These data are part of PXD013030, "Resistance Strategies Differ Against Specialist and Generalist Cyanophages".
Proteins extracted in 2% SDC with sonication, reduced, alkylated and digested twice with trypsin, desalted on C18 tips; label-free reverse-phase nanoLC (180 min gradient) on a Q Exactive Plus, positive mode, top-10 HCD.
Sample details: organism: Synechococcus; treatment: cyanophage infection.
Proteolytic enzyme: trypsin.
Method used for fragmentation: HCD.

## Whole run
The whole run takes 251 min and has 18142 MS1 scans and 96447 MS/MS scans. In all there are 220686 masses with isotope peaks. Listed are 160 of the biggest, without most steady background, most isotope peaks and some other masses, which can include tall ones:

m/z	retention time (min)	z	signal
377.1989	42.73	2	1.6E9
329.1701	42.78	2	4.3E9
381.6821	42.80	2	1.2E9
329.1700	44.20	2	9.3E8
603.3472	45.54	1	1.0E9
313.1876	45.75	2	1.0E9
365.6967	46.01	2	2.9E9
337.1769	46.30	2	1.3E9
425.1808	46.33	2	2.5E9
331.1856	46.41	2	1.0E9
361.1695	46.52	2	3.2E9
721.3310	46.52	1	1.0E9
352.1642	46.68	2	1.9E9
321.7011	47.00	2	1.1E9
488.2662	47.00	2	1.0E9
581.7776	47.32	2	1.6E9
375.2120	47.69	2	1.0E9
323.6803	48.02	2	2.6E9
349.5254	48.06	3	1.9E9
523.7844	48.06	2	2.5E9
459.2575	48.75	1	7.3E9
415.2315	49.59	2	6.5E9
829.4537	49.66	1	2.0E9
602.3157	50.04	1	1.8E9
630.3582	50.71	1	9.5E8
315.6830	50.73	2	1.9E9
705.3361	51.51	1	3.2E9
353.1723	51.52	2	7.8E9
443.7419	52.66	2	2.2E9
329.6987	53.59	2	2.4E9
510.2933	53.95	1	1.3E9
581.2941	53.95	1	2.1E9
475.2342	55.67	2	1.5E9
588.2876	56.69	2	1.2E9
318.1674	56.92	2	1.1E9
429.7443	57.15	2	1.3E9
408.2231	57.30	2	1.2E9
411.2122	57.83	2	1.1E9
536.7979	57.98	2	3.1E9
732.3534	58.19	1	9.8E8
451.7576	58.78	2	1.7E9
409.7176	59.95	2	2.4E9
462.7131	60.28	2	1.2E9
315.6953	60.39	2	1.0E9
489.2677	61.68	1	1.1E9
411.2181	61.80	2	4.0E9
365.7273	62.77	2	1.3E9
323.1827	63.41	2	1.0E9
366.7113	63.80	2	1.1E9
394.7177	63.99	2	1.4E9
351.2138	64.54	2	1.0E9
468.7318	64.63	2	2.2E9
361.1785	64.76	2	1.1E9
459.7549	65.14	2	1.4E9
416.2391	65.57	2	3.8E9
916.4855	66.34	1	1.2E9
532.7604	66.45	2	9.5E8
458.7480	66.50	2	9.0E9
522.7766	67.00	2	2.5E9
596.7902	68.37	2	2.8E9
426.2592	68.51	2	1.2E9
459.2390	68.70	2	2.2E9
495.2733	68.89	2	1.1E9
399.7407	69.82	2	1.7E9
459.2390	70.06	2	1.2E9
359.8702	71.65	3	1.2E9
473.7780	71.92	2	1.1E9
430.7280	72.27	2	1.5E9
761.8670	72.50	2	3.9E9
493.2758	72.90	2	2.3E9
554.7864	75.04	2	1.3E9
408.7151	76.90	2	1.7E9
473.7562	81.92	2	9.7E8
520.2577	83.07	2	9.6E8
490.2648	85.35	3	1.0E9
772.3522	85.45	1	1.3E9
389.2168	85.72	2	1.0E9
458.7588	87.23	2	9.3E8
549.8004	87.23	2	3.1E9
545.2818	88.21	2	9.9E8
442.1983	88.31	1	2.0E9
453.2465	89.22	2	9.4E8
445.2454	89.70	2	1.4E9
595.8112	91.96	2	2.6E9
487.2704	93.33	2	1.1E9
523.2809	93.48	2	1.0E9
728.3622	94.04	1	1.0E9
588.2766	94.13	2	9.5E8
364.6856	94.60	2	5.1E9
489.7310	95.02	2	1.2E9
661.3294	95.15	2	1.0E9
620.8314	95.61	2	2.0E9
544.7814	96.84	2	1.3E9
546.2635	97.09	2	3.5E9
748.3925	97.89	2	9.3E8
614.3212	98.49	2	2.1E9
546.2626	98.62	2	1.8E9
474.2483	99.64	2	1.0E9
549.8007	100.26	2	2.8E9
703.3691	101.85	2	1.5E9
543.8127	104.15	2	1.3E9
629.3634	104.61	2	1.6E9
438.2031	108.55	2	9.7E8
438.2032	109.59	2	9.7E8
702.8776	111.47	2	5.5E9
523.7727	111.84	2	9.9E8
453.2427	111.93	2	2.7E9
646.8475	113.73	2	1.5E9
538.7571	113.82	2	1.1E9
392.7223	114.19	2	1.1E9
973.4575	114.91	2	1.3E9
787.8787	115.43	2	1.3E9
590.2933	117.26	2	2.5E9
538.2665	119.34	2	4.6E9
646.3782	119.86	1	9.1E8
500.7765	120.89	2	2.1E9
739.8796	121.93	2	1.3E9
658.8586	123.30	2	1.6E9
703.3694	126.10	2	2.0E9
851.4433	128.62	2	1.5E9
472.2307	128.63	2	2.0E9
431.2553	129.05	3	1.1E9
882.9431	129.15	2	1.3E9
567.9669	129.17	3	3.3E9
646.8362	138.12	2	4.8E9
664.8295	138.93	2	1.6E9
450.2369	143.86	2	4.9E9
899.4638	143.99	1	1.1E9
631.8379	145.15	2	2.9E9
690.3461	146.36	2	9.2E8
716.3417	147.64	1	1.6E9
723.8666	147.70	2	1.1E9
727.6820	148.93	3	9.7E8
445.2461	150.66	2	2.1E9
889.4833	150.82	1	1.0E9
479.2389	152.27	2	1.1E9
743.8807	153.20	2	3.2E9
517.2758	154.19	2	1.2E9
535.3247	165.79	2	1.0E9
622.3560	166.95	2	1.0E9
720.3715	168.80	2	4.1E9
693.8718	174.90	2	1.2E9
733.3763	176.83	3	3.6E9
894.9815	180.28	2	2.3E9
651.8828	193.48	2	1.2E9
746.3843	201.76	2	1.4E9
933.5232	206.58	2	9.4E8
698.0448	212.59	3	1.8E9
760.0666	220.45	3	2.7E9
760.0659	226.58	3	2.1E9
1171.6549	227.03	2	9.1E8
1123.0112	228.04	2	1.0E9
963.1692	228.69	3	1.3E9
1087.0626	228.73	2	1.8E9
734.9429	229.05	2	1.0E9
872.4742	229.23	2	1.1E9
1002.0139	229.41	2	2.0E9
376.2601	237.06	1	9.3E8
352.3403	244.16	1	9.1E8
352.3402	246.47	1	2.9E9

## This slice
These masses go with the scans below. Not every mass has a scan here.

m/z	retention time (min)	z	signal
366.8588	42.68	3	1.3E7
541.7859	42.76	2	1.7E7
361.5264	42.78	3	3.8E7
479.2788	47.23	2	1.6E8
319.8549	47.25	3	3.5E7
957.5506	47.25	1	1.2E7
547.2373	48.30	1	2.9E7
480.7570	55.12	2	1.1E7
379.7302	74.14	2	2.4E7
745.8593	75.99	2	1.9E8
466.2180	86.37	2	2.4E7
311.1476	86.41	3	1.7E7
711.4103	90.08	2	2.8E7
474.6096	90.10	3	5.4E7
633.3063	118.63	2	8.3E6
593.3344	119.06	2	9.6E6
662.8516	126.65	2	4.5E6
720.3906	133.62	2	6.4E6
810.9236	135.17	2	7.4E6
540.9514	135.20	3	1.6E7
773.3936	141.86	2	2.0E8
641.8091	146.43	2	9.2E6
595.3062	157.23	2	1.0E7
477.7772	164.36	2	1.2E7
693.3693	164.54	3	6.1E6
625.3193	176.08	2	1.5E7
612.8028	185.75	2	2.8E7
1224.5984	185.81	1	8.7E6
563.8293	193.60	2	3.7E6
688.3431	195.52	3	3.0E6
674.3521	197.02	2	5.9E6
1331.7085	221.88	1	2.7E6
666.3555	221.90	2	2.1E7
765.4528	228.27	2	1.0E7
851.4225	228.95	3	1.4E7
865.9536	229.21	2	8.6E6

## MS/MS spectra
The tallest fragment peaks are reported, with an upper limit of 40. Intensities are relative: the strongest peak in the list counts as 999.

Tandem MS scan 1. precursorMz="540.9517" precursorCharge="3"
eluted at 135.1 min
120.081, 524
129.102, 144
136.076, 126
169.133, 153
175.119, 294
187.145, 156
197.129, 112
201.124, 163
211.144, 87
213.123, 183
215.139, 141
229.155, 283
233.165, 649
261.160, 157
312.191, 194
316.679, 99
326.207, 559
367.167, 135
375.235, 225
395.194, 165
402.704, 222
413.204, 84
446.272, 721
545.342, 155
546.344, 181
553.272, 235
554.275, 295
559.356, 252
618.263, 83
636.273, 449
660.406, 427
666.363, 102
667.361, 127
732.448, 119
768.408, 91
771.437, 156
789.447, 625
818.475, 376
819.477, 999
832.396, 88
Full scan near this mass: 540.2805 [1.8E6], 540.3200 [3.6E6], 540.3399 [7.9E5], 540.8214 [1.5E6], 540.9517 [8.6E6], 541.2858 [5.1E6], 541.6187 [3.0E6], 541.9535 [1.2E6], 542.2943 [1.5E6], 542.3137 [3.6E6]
Possible peptides: {"DGPTHQPVETLASLR": "65%", "DGPTHQPVETIASLR": "30%"}
Labelled peaks for the first candidate: y1 (175.119); y3 (375.235); y4 (446.272); y5 (559.356); y6 (660.406); y7 (789.447); b6 (636.273); b7²⁺ (367.167); b8 (832.396); y7-H2O (771.437); y12-H2O²⁺ (667.361); b6-H2O (618.263)

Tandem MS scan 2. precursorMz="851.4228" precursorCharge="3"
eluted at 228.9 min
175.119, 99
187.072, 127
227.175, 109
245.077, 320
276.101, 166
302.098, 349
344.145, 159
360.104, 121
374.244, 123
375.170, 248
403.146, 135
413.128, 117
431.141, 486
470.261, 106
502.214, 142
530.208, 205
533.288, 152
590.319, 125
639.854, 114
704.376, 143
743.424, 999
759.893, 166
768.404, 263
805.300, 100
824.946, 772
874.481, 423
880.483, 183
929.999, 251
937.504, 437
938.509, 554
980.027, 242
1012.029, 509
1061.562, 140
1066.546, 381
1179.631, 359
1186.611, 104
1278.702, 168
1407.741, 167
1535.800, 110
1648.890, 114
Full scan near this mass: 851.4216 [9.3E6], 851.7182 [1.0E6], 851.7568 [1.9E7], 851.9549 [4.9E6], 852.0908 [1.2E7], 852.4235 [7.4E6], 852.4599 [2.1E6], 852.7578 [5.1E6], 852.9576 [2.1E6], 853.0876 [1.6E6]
Possible peptides: not identified

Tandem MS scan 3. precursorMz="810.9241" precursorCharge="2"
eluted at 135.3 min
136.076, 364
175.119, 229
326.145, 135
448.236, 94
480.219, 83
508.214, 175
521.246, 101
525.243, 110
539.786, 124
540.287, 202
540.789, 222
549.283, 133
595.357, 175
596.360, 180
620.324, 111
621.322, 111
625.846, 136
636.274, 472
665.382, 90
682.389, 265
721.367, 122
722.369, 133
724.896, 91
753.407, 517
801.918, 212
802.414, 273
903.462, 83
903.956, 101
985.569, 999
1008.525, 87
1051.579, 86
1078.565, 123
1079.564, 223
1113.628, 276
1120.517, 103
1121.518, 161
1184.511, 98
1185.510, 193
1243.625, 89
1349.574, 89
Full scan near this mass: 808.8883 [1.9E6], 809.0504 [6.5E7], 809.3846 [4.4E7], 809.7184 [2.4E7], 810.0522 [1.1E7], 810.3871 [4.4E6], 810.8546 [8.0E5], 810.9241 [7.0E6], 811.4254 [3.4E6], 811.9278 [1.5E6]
Possible peptides: {"DGPTHQPVETLASLR": "60%", "DGPTHQPVETIASLR": "30%"}
Labelled peaks for the first candidate: y1 (175.119); y9 (985.569); y10 (1113.628); y11²⁺ (625.846); y13²⁺ (724.896); y14²⁺ (753.407); b5 (508.214); b6 (636.274); a5 (480.219); p-H2O²⁺ (801.918); p-NH3²⁺ (802.414)

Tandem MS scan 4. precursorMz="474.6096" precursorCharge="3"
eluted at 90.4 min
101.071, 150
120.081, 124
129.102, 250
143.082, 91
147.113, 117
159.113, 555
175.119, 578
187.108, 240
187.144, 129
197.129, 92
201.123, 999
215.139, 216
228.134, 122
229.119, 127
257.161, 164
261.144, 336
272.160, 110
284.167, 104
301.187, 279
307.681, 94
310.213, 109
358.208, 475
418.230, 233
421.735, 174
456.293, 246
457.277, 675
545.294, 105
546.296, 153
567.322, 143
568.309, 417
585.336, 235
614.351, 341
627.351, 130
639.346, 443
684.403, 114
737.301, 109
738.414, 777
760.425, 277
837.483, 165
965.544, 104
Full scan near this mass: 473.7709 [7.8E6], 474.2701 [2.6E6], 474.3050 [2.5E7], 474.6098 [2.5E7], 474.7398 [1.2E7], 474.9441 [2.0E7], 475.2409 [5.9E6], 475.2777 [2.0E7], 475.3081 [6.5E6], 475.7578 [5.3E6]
Possible peptides: {"KPQVGEVVQVGPGK": "99%"}
Labelled peaks: y1 (147.113); y3 (301.187); y4 (358.208); y5 (457.277); y6 (585.336); y7 (684.403); b6 (639.346); b7 (738.414); b8 (837.483); b9 (965.544); y1-H2O (129.102); y2-NH3 (187.108); y6-NH3 (568.309); imm(Q) (101.071)

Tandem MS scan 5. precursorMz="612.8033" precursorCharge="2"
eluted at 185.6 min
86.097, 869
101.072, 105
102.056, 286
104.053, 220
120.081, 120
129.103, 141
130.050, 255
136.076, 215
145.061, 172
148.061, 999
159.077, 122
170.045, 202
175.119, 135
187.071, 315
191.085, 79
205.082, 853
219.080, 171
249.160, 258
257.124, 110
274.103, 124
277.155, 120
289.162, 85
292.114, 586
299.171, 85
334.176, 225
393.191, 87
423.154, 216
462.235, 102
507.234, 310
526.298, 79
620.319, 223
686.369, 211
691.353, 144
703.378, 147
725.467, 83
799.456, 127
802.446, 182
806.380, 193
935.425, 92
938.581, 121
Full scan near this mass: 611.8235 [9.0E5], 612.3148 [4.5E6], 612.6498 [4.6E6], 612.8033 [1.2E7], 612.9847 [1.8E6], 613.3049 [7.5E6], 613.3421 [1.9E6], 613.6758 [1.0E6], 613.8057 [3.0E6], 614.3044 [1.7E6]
Possible peptides: {"IYGLQQVMSGE": "99%"}
Labelled peaks: y1 (148.061); y2 (205.082); y3 (292.114); y4 (423.154); b2 (277.155); b3 (334.176); b6 (703.378); b7 (802.446); y1-H2O (130.050); y2-H2O (187.071); y3-H2O (274.103); a2 (249.160); SG internal (145.061); MS-CO internal (191.085); MS internal (219.080); QQ internal (257.124); GLQ internal (299.171); YGLQ internal (462.235); imm(L/I) (86.097); imm(Q) (101.072); imm(E) (102.056); imm(M) (104.053); imm(Y) (136.076)

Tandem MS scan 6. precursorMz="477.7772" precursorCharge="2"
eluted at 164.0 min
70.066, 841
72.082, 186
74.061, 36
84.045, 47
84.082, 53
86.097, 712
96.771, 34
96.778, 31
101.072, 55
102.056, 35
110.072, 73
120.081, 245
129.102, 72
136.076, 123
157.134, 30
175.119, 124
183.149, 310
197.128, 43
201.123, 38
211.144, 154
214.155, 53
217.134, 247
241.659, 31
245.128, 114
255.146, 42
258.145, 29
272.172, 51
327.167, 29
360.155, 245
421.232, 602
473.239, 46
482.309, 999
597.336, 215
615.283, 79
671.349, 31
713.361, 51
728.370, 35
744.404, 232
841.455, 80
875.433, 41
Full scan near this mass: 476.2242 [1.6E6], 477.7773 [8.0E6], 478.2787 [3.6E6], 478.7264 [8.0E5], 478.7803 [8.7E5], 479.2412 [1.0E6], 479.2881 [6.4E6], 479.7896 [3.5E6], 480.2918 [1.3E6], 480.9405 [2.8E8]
Possible peptides: {"LPFDPLPR": "99%"}
Labelled peaks: y1 (175.119); y2 (272.172); y4 (482.309); y4²⁺ (241.659); y5 (597.336); y6 (744.404); y7 (841.455); y7²⁺ (421.232); b2 (211.144); b4 (473.239); y2-NH3 (255.146); a2 (183.149); PF-CO internal (217.134); PF internal (245.128); PFD internal (360.155); imm(P) (70.066); imm(L/I) (86.097); imm(F) (120.081)

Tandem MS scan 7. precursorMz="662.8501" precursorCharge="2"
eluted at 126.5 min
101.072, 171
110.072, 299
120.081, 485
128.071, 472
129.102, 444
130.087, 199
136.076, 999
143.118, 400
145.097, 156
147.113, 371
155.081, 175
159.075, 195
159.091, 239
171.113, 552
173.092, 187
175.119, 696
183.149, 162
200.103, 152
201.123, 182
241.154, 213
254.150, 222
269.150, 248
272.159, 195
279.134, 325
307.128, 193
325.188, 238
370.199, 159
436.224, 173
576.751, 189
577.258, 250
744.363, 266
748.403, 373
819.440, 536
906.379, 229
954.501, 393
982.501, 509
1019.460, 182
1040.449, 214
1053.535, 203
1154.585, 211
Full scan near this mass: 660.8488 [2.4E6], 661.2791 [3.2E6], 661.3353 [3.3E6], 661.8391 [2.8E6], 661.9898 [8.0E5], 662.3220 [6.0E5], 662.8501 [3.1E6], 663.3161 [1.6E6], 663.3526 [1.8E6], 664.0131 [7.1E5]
Possible peptides: {"VATAYAAQLGTMK": "99%"}
Labelled peaks: y1 (147.113); y4 (436.224); y7 (748.403); y8 (819.440); y9 (982.501); y10 (1053.535); y11 (1154.585); b2 (171.113); b3 (272.159); y1-H2O (129.102); y1-NH3 (130.087); b3-H2O (254.150); b4-H2O (325.188); a2 (143.118); AT-CO internal (145.097); AT-H2O internal (155.081); GT internal (159.075); AT internal (173.092); AQ internal (200.103); imm(Q) (101.072); imm(Y) (136.076)

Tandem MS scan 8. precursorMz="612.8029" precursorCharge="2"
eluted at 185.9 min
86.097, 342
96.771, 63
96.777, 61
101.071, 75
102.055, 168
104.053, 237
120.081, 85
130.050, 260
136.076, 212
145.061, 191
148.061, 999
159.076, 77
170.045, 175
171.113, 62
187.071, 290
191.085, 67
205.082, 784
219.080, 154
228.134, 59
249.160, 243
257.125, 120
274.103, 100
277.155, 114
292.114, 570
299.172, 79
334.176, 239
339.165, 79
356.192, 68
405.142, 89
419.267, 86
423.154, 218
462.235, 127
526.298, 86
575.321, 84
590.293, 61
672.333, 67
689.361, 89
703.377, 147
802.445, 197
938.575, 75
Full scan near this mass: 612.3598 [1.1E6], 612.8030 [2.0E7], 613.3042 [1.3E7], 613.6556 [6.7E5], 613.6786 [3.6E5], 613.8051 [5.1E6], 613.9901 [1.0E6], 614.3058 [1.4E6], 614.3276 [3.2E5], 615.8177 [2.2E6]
The same precursor as scan 5 and at about the same time. Shared peaks include that scan's b2, b3, b6, b7, y1, y2, y3 and y4.
Possible peptides: {"IYGLQQVMSGE": "99%"}
Labelled peaks: y1 (148.061); y2 (205.082); y3 (292.114); y4 (423.154); b2 (277.155); b3 (334.176); b5 (575.321); b6 (703.377); b7 (802.445); y1-H2O (130.050); y2-H2O (187.071); y3-H2O (274.103); y4-H2O (405.142); a2 (249.160); SG internal (145.061); GL internal (171.113); MS-CO internal (191.085); MS internal (219.080); QV internal (228.134); QQ internal (257.125); GLQ internal (299.172); QQV internal (356.192); YGLQ internal (462.235); imm(L/I) (86.097); imm(Q) (101.071); imm(E) (102.055); imm(M) (104.053); imm(Y) (136.076)

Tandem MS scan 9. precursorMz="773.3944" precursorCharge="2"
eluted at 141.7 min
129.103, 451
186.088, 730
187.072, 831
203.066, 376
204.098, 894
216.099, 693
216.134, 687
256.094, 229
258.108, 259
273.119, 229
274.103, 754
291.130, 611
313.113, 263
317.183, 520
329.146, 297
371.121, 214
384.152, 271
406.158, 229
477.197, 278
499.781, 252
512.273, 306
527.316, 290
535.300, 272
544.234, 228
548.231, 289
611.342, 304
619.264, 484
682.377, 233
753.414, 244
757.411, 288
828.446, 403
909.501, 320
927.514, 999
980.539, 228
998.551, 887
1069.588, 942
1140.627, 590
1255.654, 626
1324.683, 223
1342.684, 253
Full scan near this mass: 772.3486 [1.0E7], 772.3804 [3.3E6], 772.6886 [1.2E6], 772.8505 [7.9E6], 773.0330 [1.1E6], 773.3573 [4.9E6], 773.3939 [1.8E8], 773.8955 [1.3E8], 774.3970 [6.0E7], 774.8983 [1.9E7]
Possible peptides: {"SKTPLTEAVAAADSQG": "99%"}
Labelled peaks: y2 (204.098); y3 (291.130); y4 (406.158); y5 (477.197); y6 (548.231); y7 (619.264); b2 (216.134); b3 (317.183); b5 (527.316); b7 (757.411); b8 (828.446); b9 (927.514); b10 (998.551); b10²⁺ (499.781); b11 (1069.588); b11²⁺ (535.300); b12 (1140.627); b13 (1255.654); b14 (1342.684); y2-H2O (186.088); y2-NH3 (187.072); y3-H2O (273.119); y3-NH3 (274.103); b6-NH3 (611.342); b9-H2O (909.501); b10-H2O (980.539); b14-H2O (1324.683); DS internal (203.066); SQ internal (216.099); AAD internal (258.108); AAAD internal (329.146); PLTEA internal (512.273)

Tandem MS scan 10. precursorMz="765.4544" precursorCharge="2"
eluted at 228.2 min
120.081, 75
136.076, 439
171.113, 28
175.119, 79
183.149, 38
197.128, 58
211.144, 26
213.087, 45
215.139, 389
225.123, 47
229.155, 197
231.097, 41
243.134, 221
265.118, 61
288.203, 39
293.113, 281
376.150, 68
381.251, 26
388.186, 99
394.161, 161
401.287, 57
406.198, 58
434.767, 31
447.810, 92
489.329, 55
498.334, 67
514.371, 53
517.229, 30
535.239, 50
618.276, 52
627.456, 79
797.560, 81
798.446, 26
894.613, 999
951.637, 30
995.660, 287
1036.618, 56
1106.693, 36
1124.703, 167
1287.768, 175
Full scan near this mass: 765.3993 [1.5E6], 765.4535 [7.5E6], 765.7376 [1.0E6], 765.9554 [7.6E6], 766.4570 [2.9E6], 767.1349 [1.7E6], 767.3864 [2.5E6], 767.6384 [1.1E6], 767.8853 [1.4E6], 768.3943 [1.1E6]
Possible peptides: {"EIYETPGLLLLIR": "99%"}
Labelled peaks: y1 (175.119); y2 (288.203); y3 (401.287); y4 (514.371); y5 (627.456); y7 (797.560); y8 (894.613); y8²⁺ (447.810); y9 (995.660); y9²⁺ (498.334); y10 (1124.703); y11 (1287.768); b2 (243.134); b3 (406.198); b4 (535.239); y9-H2O²⁺ (489.329); y10-H2O (1106.693); b2-H2O (225.123); b3-H2O (388.186); b4-H2O (517.229); b5-H2O (618.276); a2 (215.139); GL internal (171.113); ET-H2O internal (213.087); ET internal (231.097); YE-CO internal (265.118); YE internal (293.113); YET-H2O internal (376.150); PGLL internal (381.251); YET internal (394.161); imm(Y) (136.076)

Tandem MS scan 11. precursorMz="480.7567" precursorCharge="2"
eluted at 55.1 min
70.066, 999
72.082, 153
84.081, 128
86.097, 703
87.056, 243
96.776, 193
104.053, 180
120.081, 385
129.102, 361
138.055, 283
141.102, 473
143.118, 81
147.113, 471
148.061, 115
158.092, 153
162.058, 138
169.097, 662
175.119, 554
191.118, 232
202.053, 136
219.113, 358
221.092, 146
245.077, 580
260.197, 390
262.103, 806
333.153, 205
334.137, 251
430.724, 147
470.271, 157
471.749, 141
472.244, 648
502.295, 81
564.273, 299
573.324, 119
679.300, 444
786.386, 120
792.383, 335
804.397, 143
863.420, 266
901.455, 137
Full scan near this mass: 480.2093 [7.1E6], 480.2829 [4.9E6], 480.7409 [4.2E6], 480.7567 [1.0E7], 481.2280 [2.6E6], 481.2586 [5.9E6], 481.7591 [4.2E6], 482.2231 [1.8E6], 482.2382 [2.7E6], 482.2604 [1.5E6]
Possible peptides: {"RALEQGMR": "90%"}
Labelled peaks: y1 (175.119); y7 (804.397); b4 (470.271); b7 (786.386); y1-NH3 (158.092); p-H2O²⁺ (471.749); p-NH3²⁺ (472.244); imm(L/I) (86.097); imm(M) (104.053)

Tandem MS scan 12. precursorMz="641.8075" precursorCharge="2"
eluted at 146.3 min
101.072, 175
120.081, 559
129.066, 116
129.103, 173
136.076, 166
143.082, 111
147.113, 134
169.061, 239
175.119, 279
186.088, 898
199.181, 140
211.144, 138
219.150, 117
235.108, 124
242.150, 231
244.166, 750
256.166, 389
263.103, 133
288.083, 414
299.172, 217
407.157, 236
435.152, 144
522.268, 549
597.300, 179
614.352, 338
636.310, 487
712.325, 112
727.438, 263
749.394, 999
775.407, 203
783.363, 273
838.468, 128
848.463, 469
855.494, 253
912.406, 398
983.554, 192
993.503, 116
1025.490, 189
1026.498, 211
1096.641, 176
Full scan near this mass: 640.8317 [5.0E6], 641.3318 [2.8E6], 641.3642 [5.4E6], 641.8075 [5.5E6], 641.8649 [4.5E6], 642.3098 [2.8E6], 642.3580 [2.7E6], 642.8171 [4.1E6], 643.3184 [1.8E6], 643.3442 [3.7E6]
Possible peptides: {"GDDFVLNPSYR": "99%"}
Labelled peaks: y1 (175.119); y4 (522.268); y5 (636.310); y6 (749.394); y7 (848.463); b3 (288.083); b4 (435.152); a4 (407.157); imm(F) (120.081); imm(Y) (136.076)

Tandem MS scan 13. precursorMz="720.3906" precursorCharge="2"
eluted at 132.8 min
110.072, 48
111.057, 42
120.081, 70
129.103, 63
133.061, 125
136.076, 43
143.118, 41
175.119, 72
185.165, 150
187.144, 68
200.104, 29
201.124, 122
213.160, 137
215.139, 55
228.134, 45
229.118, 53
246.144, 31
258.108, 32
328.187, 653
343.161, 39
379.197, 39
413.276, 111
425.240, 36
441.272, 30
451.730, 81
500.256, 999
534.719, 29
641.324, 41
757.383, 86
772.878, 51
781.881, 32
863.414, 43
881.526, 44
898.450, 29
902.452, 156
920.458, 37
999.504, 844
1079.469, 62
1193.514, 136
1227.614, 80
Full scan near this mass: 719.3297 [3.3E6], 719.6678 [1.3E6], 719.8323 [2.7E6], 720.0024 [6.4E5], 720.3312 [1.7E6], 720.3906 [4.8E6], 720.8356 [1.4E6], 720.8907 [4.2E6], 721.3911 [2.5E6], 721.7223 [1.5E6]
Possible peptides: {"VLDIPPQQC(cam)ITR": "90%"}
Labelled peaks: y1 (175.119); y7 (902.452); y7²⁺ (451.730); y8 (999.504); y8²⁺ (500.256); y10 (1227.614); b2 (213.160); b3 (328.187); b4 (441.272); a2 (185.165); a4 (413.276); IT-CO internal (187.144); LD-CO internal (201.124); IT internal (215.139); LD internal (229.118)

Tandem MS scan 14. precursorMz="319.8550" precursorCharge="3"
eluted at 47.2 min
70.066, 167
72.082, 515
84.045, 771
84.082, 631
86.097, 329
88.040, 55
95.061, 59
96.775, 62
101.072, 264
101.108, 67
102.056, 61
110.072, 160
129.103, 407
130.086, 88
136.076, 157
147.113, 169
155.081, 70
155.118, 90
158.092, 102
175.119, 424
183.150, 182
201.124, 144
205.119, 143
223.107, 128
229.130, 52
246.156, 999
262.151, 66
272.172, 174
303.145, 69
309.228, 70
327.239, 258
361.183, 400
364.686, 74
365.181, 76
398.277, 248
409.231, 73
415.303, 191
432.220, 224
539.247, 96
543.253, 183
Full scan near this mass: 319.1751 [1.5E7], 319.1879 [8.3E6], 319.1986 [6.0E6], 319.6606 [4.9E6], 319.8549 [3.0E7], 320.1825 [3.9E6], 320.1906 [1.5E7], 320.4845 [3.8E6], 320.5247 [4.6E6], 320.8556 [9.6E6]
Possible peptides: {"KVVAQADAR": "99%"}
Labelled peaks: y1 (175.119); y2 (246.156); y3 (361.183); y4 (432.220); b3 (327.239); b4 (398.277); y1-NH3 (158.092); y2-NH3 (229.130); y5-NH3 (543.253); b3-H2O (309.228); b3-H2O²⁺ (155.118); a1 (101.108); imm(V) (72.082); imm(Q-NH3) (84.045); imm(K-NH3) (84.082); imm(D) (88.040); imm(Q) (101.072)

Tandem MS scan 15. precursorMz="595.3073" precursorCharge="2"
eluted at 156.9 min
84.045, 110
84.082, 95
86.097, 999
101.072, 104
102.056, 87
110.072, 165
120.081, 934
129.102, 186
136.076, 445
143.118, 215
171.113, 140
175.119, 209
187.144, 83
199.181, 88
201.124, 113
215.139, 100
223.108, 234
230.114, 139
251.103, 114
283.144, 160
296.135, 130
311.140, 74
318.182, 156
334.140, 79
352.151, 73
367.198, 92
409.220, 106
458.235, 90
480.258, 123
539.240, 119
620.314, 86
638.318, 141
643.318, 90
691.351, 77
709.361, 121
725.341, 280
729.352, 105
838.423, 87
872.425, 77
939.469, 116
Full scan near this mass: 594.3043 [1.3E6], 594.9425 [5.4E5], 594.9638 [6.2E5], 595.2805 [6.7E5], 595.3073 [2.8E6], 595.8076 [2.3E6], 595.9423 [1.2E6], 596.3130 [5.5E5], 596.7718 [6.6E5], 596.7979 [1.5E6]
Possible peptides: {"GLFYAIGHTPN": "99%"}
Labelled peaks: y2 (230.114); y6 (638.318); y7 (709.361); y8 (872.425); b2 (171.113); b3 (318.182); y6-H2O (620.314); y7-H2O (691.351); a2 (143.118); FY-CO internal (283.144); GHT internal (296.135); FY internal (311.140); IGHT internal (409.220); imm(L/I) (86.097); imm(H) (110.072); imm(F) (120.081); imm(Y) (136.076)

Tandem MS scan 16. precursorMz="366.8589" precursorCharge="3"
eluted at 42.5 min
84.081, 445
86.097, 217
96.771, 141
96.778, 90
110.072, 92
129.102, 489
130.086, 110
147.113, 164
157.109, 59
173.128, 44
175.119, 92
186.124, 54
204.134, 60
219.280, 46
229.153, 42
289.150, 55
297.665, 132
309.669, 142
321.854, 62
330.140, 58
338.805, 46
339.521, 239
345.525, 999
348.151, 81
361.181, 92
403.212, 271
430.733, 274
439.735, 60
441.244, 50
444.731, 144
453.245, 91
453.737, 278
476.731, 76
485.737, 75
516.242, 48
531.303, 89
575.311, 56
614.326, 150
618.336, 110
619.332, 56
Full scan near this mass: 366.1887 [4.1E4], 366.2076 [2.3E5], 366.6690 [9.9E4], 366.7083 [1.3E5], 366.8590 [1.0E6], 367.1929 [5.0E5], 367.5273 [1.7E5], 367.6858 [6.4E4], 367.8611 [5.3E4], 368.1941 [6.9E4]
Possible peptides: {"RHSGRPGGM(ox)K": "90%"}
Labelled peaks: y1 (147.113); b5²⁺ (297.665); b8²⁺ (403.212); b9²⁺ (476.731); y1-H2O (129.102); y1-NH3 (130.086); y5-CH4SO (441.244); b5-NH3²⁺ (289.150); p-CH4SO³⁺ (345.525); p-NH3³⁺ (361.181); imm(K-NH3) (84.081); imm(H) (110.072)

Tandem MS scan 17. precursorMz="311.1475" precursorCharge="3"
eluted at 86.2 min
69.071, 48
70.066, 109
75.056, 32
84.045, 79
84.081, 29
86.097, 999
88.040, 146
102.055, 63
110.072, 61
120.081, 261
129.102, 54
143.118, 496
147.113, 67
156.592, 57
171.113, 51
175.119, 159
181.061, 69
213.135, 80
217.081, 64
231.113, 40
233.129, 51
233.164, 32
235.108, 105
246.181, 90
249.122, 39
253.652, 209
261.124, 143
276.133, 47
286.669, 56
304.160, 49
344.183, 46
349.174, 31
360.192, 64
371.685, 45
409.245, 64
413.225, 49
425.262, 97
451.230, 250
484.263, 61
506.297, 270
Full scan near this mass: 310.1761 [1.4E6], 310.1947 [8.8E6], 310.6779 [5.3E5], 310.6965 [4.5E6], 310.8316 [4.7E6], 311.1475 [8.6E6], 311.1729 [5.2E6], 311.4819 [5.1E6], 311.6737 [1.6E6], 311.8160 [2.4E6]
Possible peptides: {"DEDFIHR": "98%"}
Labelled peaks: y1 (175.119); y2²⁺ (156.592); y3 (425.262); y3²⁺ (213.135); y4²⁺ (286.669); y5²⁺ (344.183); a1 (88.040); a2 (217.081); imm(E-H2O) (84.045); imm(L/I) (86.097); imm(E) (102.055); imm(H) (110.072); imm(F) (120.081)

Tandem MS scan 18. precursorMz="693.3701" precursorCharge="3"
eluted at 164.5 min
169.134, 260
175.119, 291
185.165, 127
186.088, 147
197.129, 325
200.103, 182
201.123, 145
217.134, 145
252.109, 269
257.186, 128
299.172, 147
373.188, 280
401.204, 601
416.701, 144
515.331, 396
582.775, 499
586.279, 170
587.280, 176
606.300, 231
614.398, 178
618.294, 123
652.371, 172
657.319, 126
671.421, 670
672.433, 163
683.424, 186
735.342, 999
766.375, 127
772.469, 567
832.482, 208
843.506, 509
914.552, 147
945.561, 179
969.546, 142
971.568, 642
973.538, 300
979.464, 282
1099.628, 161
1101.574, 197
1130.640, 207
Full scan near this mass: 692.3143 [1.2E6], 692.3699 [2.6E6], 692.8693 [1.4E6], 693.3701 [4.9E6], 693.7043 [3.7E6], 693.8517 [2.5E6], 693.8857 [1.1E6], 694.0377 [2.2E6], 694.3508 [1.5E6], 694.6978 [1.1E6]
Possible peptides: {"NHPSAVEPFQGAATGVGGILR": "99%"}
Labelled peaks: y1 (175.119); y5 (515.331); y6 (614.398); y7 (671.421); y8 (772.469); y9 (843.506); y11 (971.568); y12 (1099.628); b2 (252.109); b6 (606.300); b7 (735.342); b8²⁺ (416.701); b9 (979.464); b11²⁺ (582.775); b12²⁺ (618.294); QG internal (186.088); GAA internal (200.103); PFQ internal (373.188)

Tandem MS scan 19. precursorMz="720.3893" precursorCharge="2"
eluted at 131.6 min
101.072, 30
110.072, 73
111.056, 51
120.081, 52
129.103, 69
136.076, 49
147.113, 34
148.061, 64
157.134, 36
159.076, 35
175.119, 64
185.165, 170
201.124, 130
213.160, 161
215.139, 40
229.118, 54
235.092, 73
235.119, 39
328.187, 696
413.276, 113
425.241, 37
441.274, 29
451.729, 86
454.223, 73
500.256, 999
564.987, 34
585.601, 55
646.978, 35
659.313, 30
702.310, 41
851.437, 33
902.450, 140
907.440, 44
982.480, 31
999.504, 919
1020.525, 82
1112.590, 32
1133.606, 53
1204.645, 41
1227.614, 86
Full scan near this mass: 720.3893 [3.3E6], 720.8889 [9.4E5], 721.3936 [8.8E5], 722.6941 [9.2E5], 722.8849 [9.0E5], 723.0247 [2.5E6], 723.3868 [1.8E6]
Same precursor as scan 13. Shared peaks include scan 13's b3, b4, y1, y7, y7²⁺, y8, y8²⁺ and y10.
Possible peptides: {"VLDIPPQQC(cam)ITR": "90%"}
Labelled peaks: y1 (175.119); y7 (902.450); y7²⁺ (451.729); y8 (999.504); y8²⁺ (500.256); y9 (1112.590); y10 (1227.614); b2 (213.160); b3 (328.187); b4 (441.274); y8-NH3 (982.480); a2 (185.165); a4 (413.276); LD-CO internal (201.124); IT internal (215.139); LD internal (229.118); imm(Q) (101.072)

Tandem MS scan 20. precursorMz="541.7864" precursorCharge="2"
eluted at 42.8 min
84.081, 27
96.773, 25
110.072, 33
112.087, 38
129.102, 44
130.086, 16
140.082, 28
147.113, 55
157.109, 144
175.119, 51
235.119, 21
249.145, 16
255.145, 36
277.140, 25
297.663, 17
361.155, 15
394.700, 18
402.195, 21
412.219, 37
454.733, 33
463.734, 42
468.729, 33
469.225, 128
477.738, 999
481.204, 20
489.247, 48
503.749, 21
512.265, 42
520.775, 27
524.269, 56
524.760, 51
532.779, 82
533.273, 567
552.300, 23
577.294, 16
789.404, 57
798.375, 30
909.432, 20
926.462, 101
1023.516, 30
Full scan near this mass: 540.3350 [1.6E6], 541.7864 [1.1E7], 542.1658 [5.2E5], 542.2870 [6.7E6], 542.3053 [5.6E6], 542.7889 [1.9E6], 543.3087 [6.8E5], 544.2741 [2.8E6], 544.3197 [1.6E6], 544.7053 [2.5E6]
Against scan 16, the neutral mass is about 16.00 Da lighter. Recurring here: scan 16's b5²⁺ and y1. Shifted by that mass, divided by the ion's charge: that scan's b9²⁺ to 468.729.
Possible peptides: {"RHSGRPGGMK": "90%"}
Labelled peaks: y1 (147.113); y5 (489.247); y8 (789.404); y9 (926.462); y9²⁺ (463.734); b5²⁺ (297.663); b9²⁺ (468.729); y1-H2O (129.102); y1-NH3 (130.086); y9-NH3 (909.432); y9-H2O²⁺ (454.733); b2-NH3 (277.140); b5-NH3 (577.294); b8-NH3²⁺ (394.700); p-H2O²⁺ (532.779); p-NH3²⁺ (533.273); imm(K-NH3) (84.081); imm(H) (110.072); imm(R-NH3) (112.087)

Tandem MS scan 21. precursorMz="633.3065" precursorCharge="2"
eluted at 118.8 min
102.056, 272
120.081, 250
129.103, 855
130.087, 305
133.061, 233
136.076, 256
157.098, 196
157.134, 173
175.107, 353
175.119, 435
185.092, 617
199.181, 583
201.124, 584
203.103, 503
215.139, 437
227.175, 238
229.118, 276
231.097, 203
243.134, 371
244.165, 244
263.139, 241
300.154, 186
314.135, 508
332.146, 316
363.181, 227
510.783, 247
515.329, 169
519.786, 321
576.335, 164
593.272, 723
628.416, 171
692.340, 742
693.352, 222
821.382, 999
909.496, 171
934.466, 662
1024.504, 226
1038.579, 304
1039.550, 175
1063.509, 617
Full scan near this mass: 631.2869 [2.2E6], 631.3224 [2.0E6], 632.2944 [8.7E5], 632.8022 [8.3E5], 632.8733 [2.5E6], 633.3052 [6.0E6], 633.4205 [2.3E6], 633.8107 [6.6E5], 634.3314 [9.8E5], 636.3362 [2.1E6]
Possible peptides: {"TTELEVTEGMR": "99%"}
Labelled peaks: y1 (175.119); y3 (363.181); y5 (593.272); y6 (692.340); y7 (821.382); y8 (934.466); y9 (1063.509); b2 (203.103); b3 (332.146); b2-H2O (185.092); b3-H2O (314.135); a2 (175.107); VT internal (201.124); EL-CO internal (215.139); EV internal (229.118); TE internal (231.097); EL internal (243.134); imm(E) (102.056)

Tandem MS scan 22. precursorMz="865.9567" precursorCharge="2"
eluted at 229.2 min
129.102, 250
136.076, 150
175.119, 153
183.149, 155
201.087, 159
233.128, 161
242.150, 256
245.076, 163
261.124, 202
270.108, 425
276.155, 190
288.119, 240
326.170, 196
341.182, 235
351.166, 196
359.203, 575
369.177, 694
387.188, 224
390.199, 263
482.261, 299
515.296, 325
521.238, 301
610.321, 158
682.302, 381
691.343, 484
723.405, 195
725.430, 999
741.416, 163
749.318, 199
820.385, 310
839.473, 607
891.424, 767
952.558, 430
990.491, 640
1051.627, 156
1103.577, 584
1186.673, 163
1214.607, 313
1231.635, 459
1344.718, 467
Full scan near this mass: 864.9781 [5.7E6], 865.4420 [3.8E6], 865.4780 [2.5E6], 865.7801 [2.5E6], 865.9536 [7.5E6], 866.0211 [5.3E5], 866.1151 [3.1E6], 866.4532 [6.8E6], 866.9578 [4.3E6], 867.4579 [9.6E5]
Possible peptides: {"EASVLQLVAEGLMNKE": "99%"}
Labelled peaks: y2 (276.155); y3 (390.199); y4 (521.238); y6 (691.343); y7 (820.385); y8 (891.424); y9 (990.491); y10 (1103.577); y11 (1231.635); y12 (1344.718); b2 (201.087); b3 (288.119); b4 (387.188); b7 (741.416); y11-NH3 (1214.607); b3-H2O (270.108); b4-H2O (369.177); b5-H2O (482.261); b6-H2O (610.321); b7-H2O (723.405); LQ internal (242.150)

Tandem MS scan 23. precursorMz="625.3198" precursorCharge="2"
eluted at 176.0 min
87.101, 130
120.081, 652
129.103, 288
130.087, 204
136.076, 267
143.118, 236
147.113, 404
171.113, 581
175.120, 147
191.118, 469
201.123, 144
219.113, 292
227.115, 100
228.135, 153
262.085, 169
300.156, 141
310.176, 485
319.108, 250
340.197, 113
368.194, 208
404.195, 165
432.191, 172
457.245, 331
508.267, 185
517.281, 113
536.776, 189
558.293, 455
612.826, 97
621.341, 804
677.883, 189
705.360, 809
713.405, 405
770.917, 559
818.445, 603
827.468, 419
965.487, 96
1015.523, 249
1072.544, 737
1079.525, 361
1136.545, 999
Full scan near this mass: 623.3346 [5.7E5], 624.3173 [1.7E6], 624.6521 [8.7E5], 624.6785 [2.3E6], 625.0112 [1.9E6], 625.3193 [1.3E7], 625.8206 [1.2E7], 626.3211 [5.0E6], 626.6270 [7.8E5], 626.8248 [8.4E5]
Possible peptides: {"IGGGM(ox)IFTFYK": "99%"}
Labelled peaks: y1 (147.113); y2 (310.176); y3 (457.245); y4 (558.293); y5 (705.360); y6 (818.445); y7 (965.487); y9 (1079.525); y10 (1136.545); b2 (171.113); b3 (228.135); b5 (432.191); y1-H2O (129.103); y1-NH3 (130.087); y9-CH4SO (1015.523); y10-CH4SO (1072.544); b5-CH4SO (368.194); a2 (143.118); a5 (404.195); GGM(ox) internal (262.085); GGGM(ox) internal (319.108); imm(F) (120.081); imm(Y) (136.076)

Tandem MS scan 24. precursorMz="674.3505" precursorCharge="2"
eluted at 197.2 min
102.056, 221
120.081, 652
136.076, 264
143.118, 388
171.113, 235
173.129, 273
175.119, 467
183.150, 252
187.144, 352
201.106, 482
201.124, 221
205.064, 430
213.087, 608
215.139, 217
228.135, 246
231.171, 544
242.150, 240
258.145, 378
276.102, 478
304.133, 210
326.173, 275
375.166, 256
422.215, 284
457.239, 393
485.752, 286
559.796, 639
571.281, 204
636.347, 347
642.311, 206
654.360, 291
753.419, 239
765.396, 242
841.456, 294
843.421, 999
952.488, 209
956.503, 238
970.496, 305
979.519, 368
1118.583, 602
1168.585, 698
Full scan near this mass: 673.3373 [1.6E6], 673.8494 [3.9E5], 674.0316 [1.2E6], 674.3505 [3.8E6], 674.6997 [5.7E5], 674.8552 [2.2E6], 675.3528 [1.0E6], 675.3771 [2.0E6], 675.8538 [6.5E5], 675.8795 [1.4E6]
Possible peptides: {"SGLQNAASIAGM(ox)VL": "90%"}
Labelled peaks: y2 (231.171); b3 (258.145); b6 (571.281); b11 (970.496); b11-H2O (952.488)

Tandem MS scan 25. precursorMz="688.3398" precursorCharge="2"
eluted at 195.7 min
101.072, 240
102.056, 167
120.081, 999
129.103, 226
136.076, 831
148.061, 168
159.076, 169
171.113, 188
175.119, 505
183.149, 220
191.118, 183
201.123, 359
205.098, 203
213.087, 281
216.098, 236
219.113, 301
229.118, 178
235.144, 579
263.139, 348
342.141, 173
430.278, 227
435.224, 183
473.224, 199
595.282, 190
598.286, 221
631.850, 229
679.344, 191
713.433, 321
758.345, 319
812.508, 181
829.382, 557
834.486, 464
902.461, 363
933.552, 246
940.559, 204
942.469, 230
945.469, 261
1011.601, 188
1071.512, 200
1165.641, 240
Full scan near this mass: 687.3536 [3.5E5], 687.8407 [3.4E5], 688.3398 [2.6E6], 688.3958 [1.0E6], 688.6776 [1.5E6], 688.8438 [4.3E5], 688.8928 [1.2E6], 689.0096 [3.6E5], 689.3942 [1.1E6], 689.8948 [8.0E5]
Possible peptides: {"FGVEIAYSFEGR at M+1": "99%"}
Labelled peaks: y1 (175.119); y5 (595.282); y6 (758.345); y7 (829.382); y8 (942.469); y9 (1071.512); b2 (205.098); IAYS internal (435.224); imm(E) (102.056); imm(F) (120.081); imm(Y) (136.076)

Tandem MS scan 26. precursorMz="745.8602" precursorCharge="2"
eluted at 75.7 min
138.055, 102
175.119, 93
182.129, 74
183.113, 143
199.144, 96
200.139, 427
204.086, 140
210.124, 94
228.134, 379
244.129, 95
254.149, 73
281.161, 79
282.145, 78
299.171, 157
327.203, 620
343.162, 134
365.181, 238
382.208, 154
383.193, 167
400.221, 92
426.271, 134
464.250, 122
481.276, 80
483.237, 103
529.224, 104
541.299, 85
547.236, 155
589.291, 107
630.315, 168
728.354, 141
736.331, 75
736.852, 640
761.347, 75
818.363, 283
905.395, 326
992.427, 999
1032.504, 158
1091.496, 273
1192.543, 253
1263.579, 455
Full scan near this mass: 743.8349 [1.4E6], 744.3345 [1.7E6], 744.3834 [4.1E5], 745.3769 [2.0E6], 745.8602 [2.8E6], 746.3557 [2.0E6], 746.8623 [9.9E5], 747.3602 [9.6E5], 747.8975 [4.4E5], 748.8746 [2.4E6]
Possible peptides: none found

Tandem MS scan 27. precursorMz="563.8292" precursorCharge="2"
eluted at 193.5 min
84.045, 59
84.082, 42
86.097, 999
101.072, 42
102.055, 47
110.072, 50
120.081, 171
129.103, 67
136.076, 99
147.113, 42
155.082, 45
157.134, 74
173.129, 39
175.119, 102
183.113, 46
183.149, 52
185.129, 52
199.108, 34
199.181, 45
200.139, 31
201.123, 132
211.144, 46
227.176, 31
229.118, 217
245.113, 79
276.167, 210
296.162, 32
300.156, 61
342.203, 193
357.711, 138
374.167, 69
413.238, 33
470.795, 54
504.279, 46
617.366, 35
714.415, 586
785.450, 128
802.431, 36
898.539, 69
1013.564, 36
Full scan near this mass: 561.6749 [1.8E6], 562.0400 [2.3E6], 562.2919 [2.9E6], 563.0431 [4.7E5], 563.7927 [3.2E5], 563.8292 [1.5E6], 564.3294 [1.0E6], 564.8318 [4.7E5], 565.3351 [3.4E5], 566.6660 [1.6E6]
Possible peptides: {"LDLAPVLETR": "95%"}
Labelled peaks: y1 (175.119); y2 (276.167); y5 (617.366); y6 (714.415); y6²⁺ (357.711); y7 (785.450); y8 (898.539); y9 (1013.564); b2 (229.118); b3 (342.203); b4 (413.238); a2 (201.123); LA-CO internal (157.134); LA internal (185.129); DLA internal (300.156); imm(E-H2O) (84.045); imm(L/I) (86.097); imm(E) (102.055)

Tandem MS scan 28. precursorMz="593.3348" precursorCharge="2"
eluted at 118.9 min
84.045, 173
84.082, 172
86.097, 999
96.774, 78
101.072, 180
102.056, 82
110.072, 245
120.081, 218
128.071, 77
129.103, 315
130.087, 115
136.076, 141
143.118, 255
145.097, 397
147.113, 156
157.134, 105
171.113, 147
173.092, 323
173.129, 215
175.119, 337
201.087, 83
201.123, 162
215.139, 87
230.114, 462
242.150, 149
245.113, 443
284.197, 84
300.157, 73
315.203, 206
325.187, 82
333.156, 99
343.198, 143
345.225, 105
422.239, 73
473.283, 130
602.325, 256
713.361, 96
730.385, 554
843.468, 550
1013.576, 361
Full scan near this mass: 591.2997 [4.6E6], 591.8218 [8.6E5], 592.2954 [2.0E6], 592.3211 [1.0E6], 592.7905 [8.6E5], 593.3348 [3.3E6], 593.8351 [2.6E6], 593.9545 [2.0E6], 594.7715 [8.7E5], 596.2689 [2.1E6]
Possible peptides: {"TAGLLQEQGIR": "99%"}
Labelled peaks: y1 (175.119); y3 (345.225); y4 (473.283); y5 (602.325); y6 (730.385); y7 (843.468); y7²⁺ (422.239); y9 (1013.576); b2 (173.092); b3 (230.114); b4 (343.198); y6-NH3 (713.361); b4-H2O (325.187); a2 (145.097); a4 (315.203); GL-CO internal (143.118); GL internal (171.113); LQ internal (242.150); GLL internal (284.197); imm(E-H2O) (84.045); imm(L/I) (86.097); imm(Q) (101.072); imm(E) (102.056)

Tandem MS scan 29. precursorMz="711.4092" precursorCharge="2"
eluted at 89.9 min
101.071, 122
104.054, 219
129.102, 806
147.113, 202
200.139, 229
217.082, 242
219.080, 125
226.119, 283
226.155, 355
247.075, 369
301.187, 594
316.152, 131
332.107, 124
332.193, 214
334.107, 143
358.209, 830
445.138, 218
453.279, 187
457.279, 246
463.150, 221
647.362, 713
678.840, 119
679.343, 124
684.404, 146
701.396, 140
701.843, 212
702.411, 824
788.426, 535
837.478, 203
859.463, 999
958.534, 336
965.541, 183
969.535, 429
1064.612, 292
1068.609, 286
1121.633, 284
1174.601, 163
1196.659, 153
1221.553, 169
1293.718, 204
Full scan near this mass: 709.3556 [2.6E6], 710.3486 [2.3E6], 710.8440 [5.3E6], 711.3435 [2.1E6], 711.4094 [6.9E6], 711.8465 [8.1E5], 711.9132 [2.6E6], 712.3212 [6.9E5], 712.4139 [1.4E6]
The same neutral mass as scan 4, at another charge. Shared peaks include that scan's b8, b9, y1, y3, y4, y5 and y7.
Possible peptides: {"KPQVGEVVQVGPGK": "99%"}
Labelled peaks: y1 (147.113); y3 (301.187); y4 (358.209); y5 (457.279); y7 (684.404); y10 (969.535); y11 (1068.609); y12 (1196.659); y13 (1293.718); y13²⁺ (647.362); b2 (226.155); b4 (453.279); b8 (837.478); b9 (965.541); b10 (1064.612); b11 (1121.633); y1-H2O (129.102); p-H2O²⁺ (702.411); PQ internal (226.119); imm(Q) (101.071)

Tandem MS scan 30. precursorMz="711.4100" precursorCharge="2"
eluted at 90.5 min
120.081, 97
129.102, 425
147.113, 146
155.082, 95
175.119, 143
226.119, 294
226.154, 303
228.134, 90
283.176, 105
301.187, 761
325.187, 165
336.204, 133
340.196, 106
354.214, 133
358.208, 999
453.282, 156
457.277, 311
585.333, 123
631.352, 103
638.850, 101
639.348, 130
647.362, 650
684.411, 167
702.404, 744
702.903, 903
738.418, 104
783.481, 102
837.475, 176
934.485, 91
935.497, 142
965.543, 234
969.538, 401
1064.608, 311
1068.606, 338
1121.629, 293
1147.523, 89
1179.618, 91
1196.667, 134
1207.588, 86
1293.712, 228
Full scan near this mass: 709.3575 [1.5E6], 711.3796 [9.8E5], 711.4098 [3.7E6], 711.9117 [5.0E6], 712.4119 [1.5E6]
Same neutral mass as scan 4, at another charge and at about the same time. The peaks in common include that scan's b8, b9, y1, y3, y4, y5, y6 and y7.
Possible peptides: {"KPQVGEVVQVGPGK": "99%"}
Labelled peaks: y1 (147.113); y3 (301.187); y4 (358.208); y5 (457.277); y6 (585.333); y7 (684.411); y8 (783.481); y10 (969.538); y11 (1068.606); y12 (1196.667); y13 (1293.712); y13²⁺ (647.362); b2 (226.154); b3 (354.214); b4 (453.282); b6 (639.348); b7 (738.418); b8 (837.475); b9 (965.543); b10 (1064.608); b11 (1121.629); y1-H2O (129.102); y3-H2O (283.176); y4-H2O (340.196); y13-NH3²⁺ (638.850); b3-H2O (336.204); p-H2O²⁺ (702.404); p-NH3²⁺ (702.903); GP internal (155.082); PQ internal (226.119); QV internal (228.134); PQV internal (325.187)

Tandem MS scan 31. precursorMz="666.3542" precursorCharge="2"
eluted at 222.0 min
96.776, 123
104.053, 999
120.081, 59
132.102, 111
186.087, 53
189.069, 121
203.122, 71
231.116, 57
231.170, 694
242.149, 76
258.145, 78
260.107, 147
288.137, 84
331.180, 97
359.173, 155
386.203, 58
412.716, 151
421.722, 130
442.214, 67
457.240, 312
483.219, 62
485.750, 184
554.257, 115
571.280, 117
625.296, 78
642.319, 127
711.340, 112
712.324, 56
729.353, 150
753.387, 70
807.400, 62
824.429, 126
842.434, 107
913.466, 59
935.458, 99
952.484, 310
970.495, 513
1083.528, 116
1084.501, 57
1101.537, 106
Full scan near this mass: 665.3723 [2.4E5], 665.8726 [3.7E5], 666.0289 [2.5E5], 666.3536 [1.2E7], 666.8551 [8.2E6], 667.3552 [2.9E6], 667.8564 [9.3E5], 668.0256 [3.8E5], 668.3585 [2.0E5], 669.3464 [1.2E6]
Relative to scan 24, the neutral mass is about 15.99 Da lighter. The peaks in common include that scan's b3, b6, b11 and y2.
Possible peptides: {"SGLQNAASIAGMVL": "99%"}
Labelled peaks: y1 (132.102); y2 (231.170); b3 (258.145); b4 (386.203); b6 (571.280); b7 (642.319); b8 (729.353); b9 (842.434); b10 (913.466); b11 (970.495); b12 (1101.537); b5-NH3 (483.219); b6-NH3 (554.257); b7-NH3 (625.296); b8-H2O (711.340); b8-NH3 (712.324); b9-H2O (824.429); b11-H2O (952.484); b12-H2O (1083.528); b12-NH3 (1084.501); NA internal (186.087); GM internal (189.069); MV-CO internal (203.122); MV internal (231.116); LQ internal (242.149); AGM internal (260.107); GMV internal (288.137); AGMV internal (359.173); imm(M) (104.053)

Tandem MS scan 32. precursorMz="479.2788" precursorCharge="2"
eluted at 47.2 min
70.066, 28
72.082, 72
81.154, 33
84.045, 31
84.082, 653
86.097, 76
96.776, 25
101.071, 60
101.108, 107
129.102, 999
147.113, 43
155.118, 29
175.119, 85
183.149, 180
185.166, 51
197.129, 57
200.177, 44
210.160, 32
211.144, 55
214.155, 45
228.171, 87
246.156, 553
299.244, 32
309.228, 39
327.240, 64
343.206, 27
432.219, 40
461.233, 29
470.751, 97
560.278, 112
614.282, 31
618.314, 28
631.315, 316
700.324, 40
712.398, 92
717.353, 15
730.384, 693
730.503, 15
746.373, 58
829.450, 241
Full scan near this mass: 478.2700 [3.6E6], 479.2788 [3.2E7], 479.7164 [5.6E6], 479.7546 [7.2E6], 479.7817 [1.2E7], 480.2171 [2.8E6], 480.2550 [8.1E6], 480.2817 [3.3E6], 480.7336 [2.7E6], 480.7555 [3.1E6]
The same neutral mass as scan 14, in a different charge state and at about the same time. Shared peaks include scan 14's b3, y1, y2 and y4.
Possible peptides: {"KVVAQADAR": "99%"}
Labelled peaks: y1 (175.119); y2 (246.156); y4 (432.219); y5 (560.278); y6 (631.315); y7 (730.384); y8 (829.450); b2 (228.171); b3 (327.240); b7 (712.398); b2-H2O (210.160); b2-NH3 (211.144); b3-H2O (309.228); a1 (101.108); a2 (200.177); a3 (299.244); imm(V) (72.082); imm(Q-NH3) (84.045); imm(K-NH3) (84.082); imm(Q) (101.071)

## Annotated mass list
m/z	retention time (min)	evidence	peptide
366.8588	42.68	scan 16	RHSGRPGGM(ox)K
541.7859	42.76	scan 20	RHSGRPGGMK
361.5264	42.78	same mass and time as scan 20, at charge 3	RHSGRPGGMK
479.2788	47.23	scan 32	KVVAQADAR
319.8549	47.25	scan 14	KVVAQADAR
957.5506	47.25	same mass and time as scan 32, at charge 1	KVVAQADAR
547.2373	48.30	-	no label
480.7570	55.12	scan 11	RALEQGMR
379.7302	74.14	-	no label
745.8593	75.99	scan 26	no label
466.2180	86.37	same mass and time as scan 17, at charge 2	DEDFIHR
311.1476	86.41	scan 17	DEDFIHR
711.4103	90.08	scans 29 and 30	KPQVGEVVQVGPGK
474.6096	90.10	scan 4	KPQVGEVVQVGPGK
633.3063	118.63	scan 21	TTELEVTEGMR
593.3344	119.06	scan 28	TAGLLQEQGIR
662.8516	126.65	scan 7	VATAYAAQLGTMK
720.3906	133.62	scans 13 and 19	VLDIPPQQC(cam)ITR
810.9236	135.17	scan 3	DGPTHQPVETLASLR (I or L uncertain)
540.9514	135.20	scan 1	DGPTHQPVETLASLR (I or L uncertain)
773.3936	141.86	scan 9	SKTPLTEAVAAADSQG
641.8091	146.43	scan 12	GDDFVLNPSYR
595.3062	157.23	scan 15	GLFYAIGHTPN
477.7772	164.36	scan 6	LPFDPLPR
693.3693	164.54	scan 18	NHPSAVEPFQGAATGVGGILR
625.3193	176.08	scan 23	IGGGM(ox)IFTFYK
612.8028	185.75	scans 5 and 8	IYGLQQVMSGE
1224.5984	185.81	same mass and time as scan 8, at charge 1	IYGLQQVMSGE
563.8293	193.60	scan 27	LDLAPVLETR
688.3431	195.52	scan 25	FGVEIAYSFEGR at M+1
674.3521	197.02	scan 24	SGLQNAASIAGM(ox)VL
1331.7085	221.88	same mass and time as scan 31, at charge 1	SGLQNAASIAGMVL
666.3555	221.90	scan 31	SGLQNAASIAGMVL
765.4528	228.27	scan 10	EIYETPGLLLLIR
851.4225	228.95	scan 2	no label
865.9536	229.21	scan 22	EASVLQLVAEGLMNKE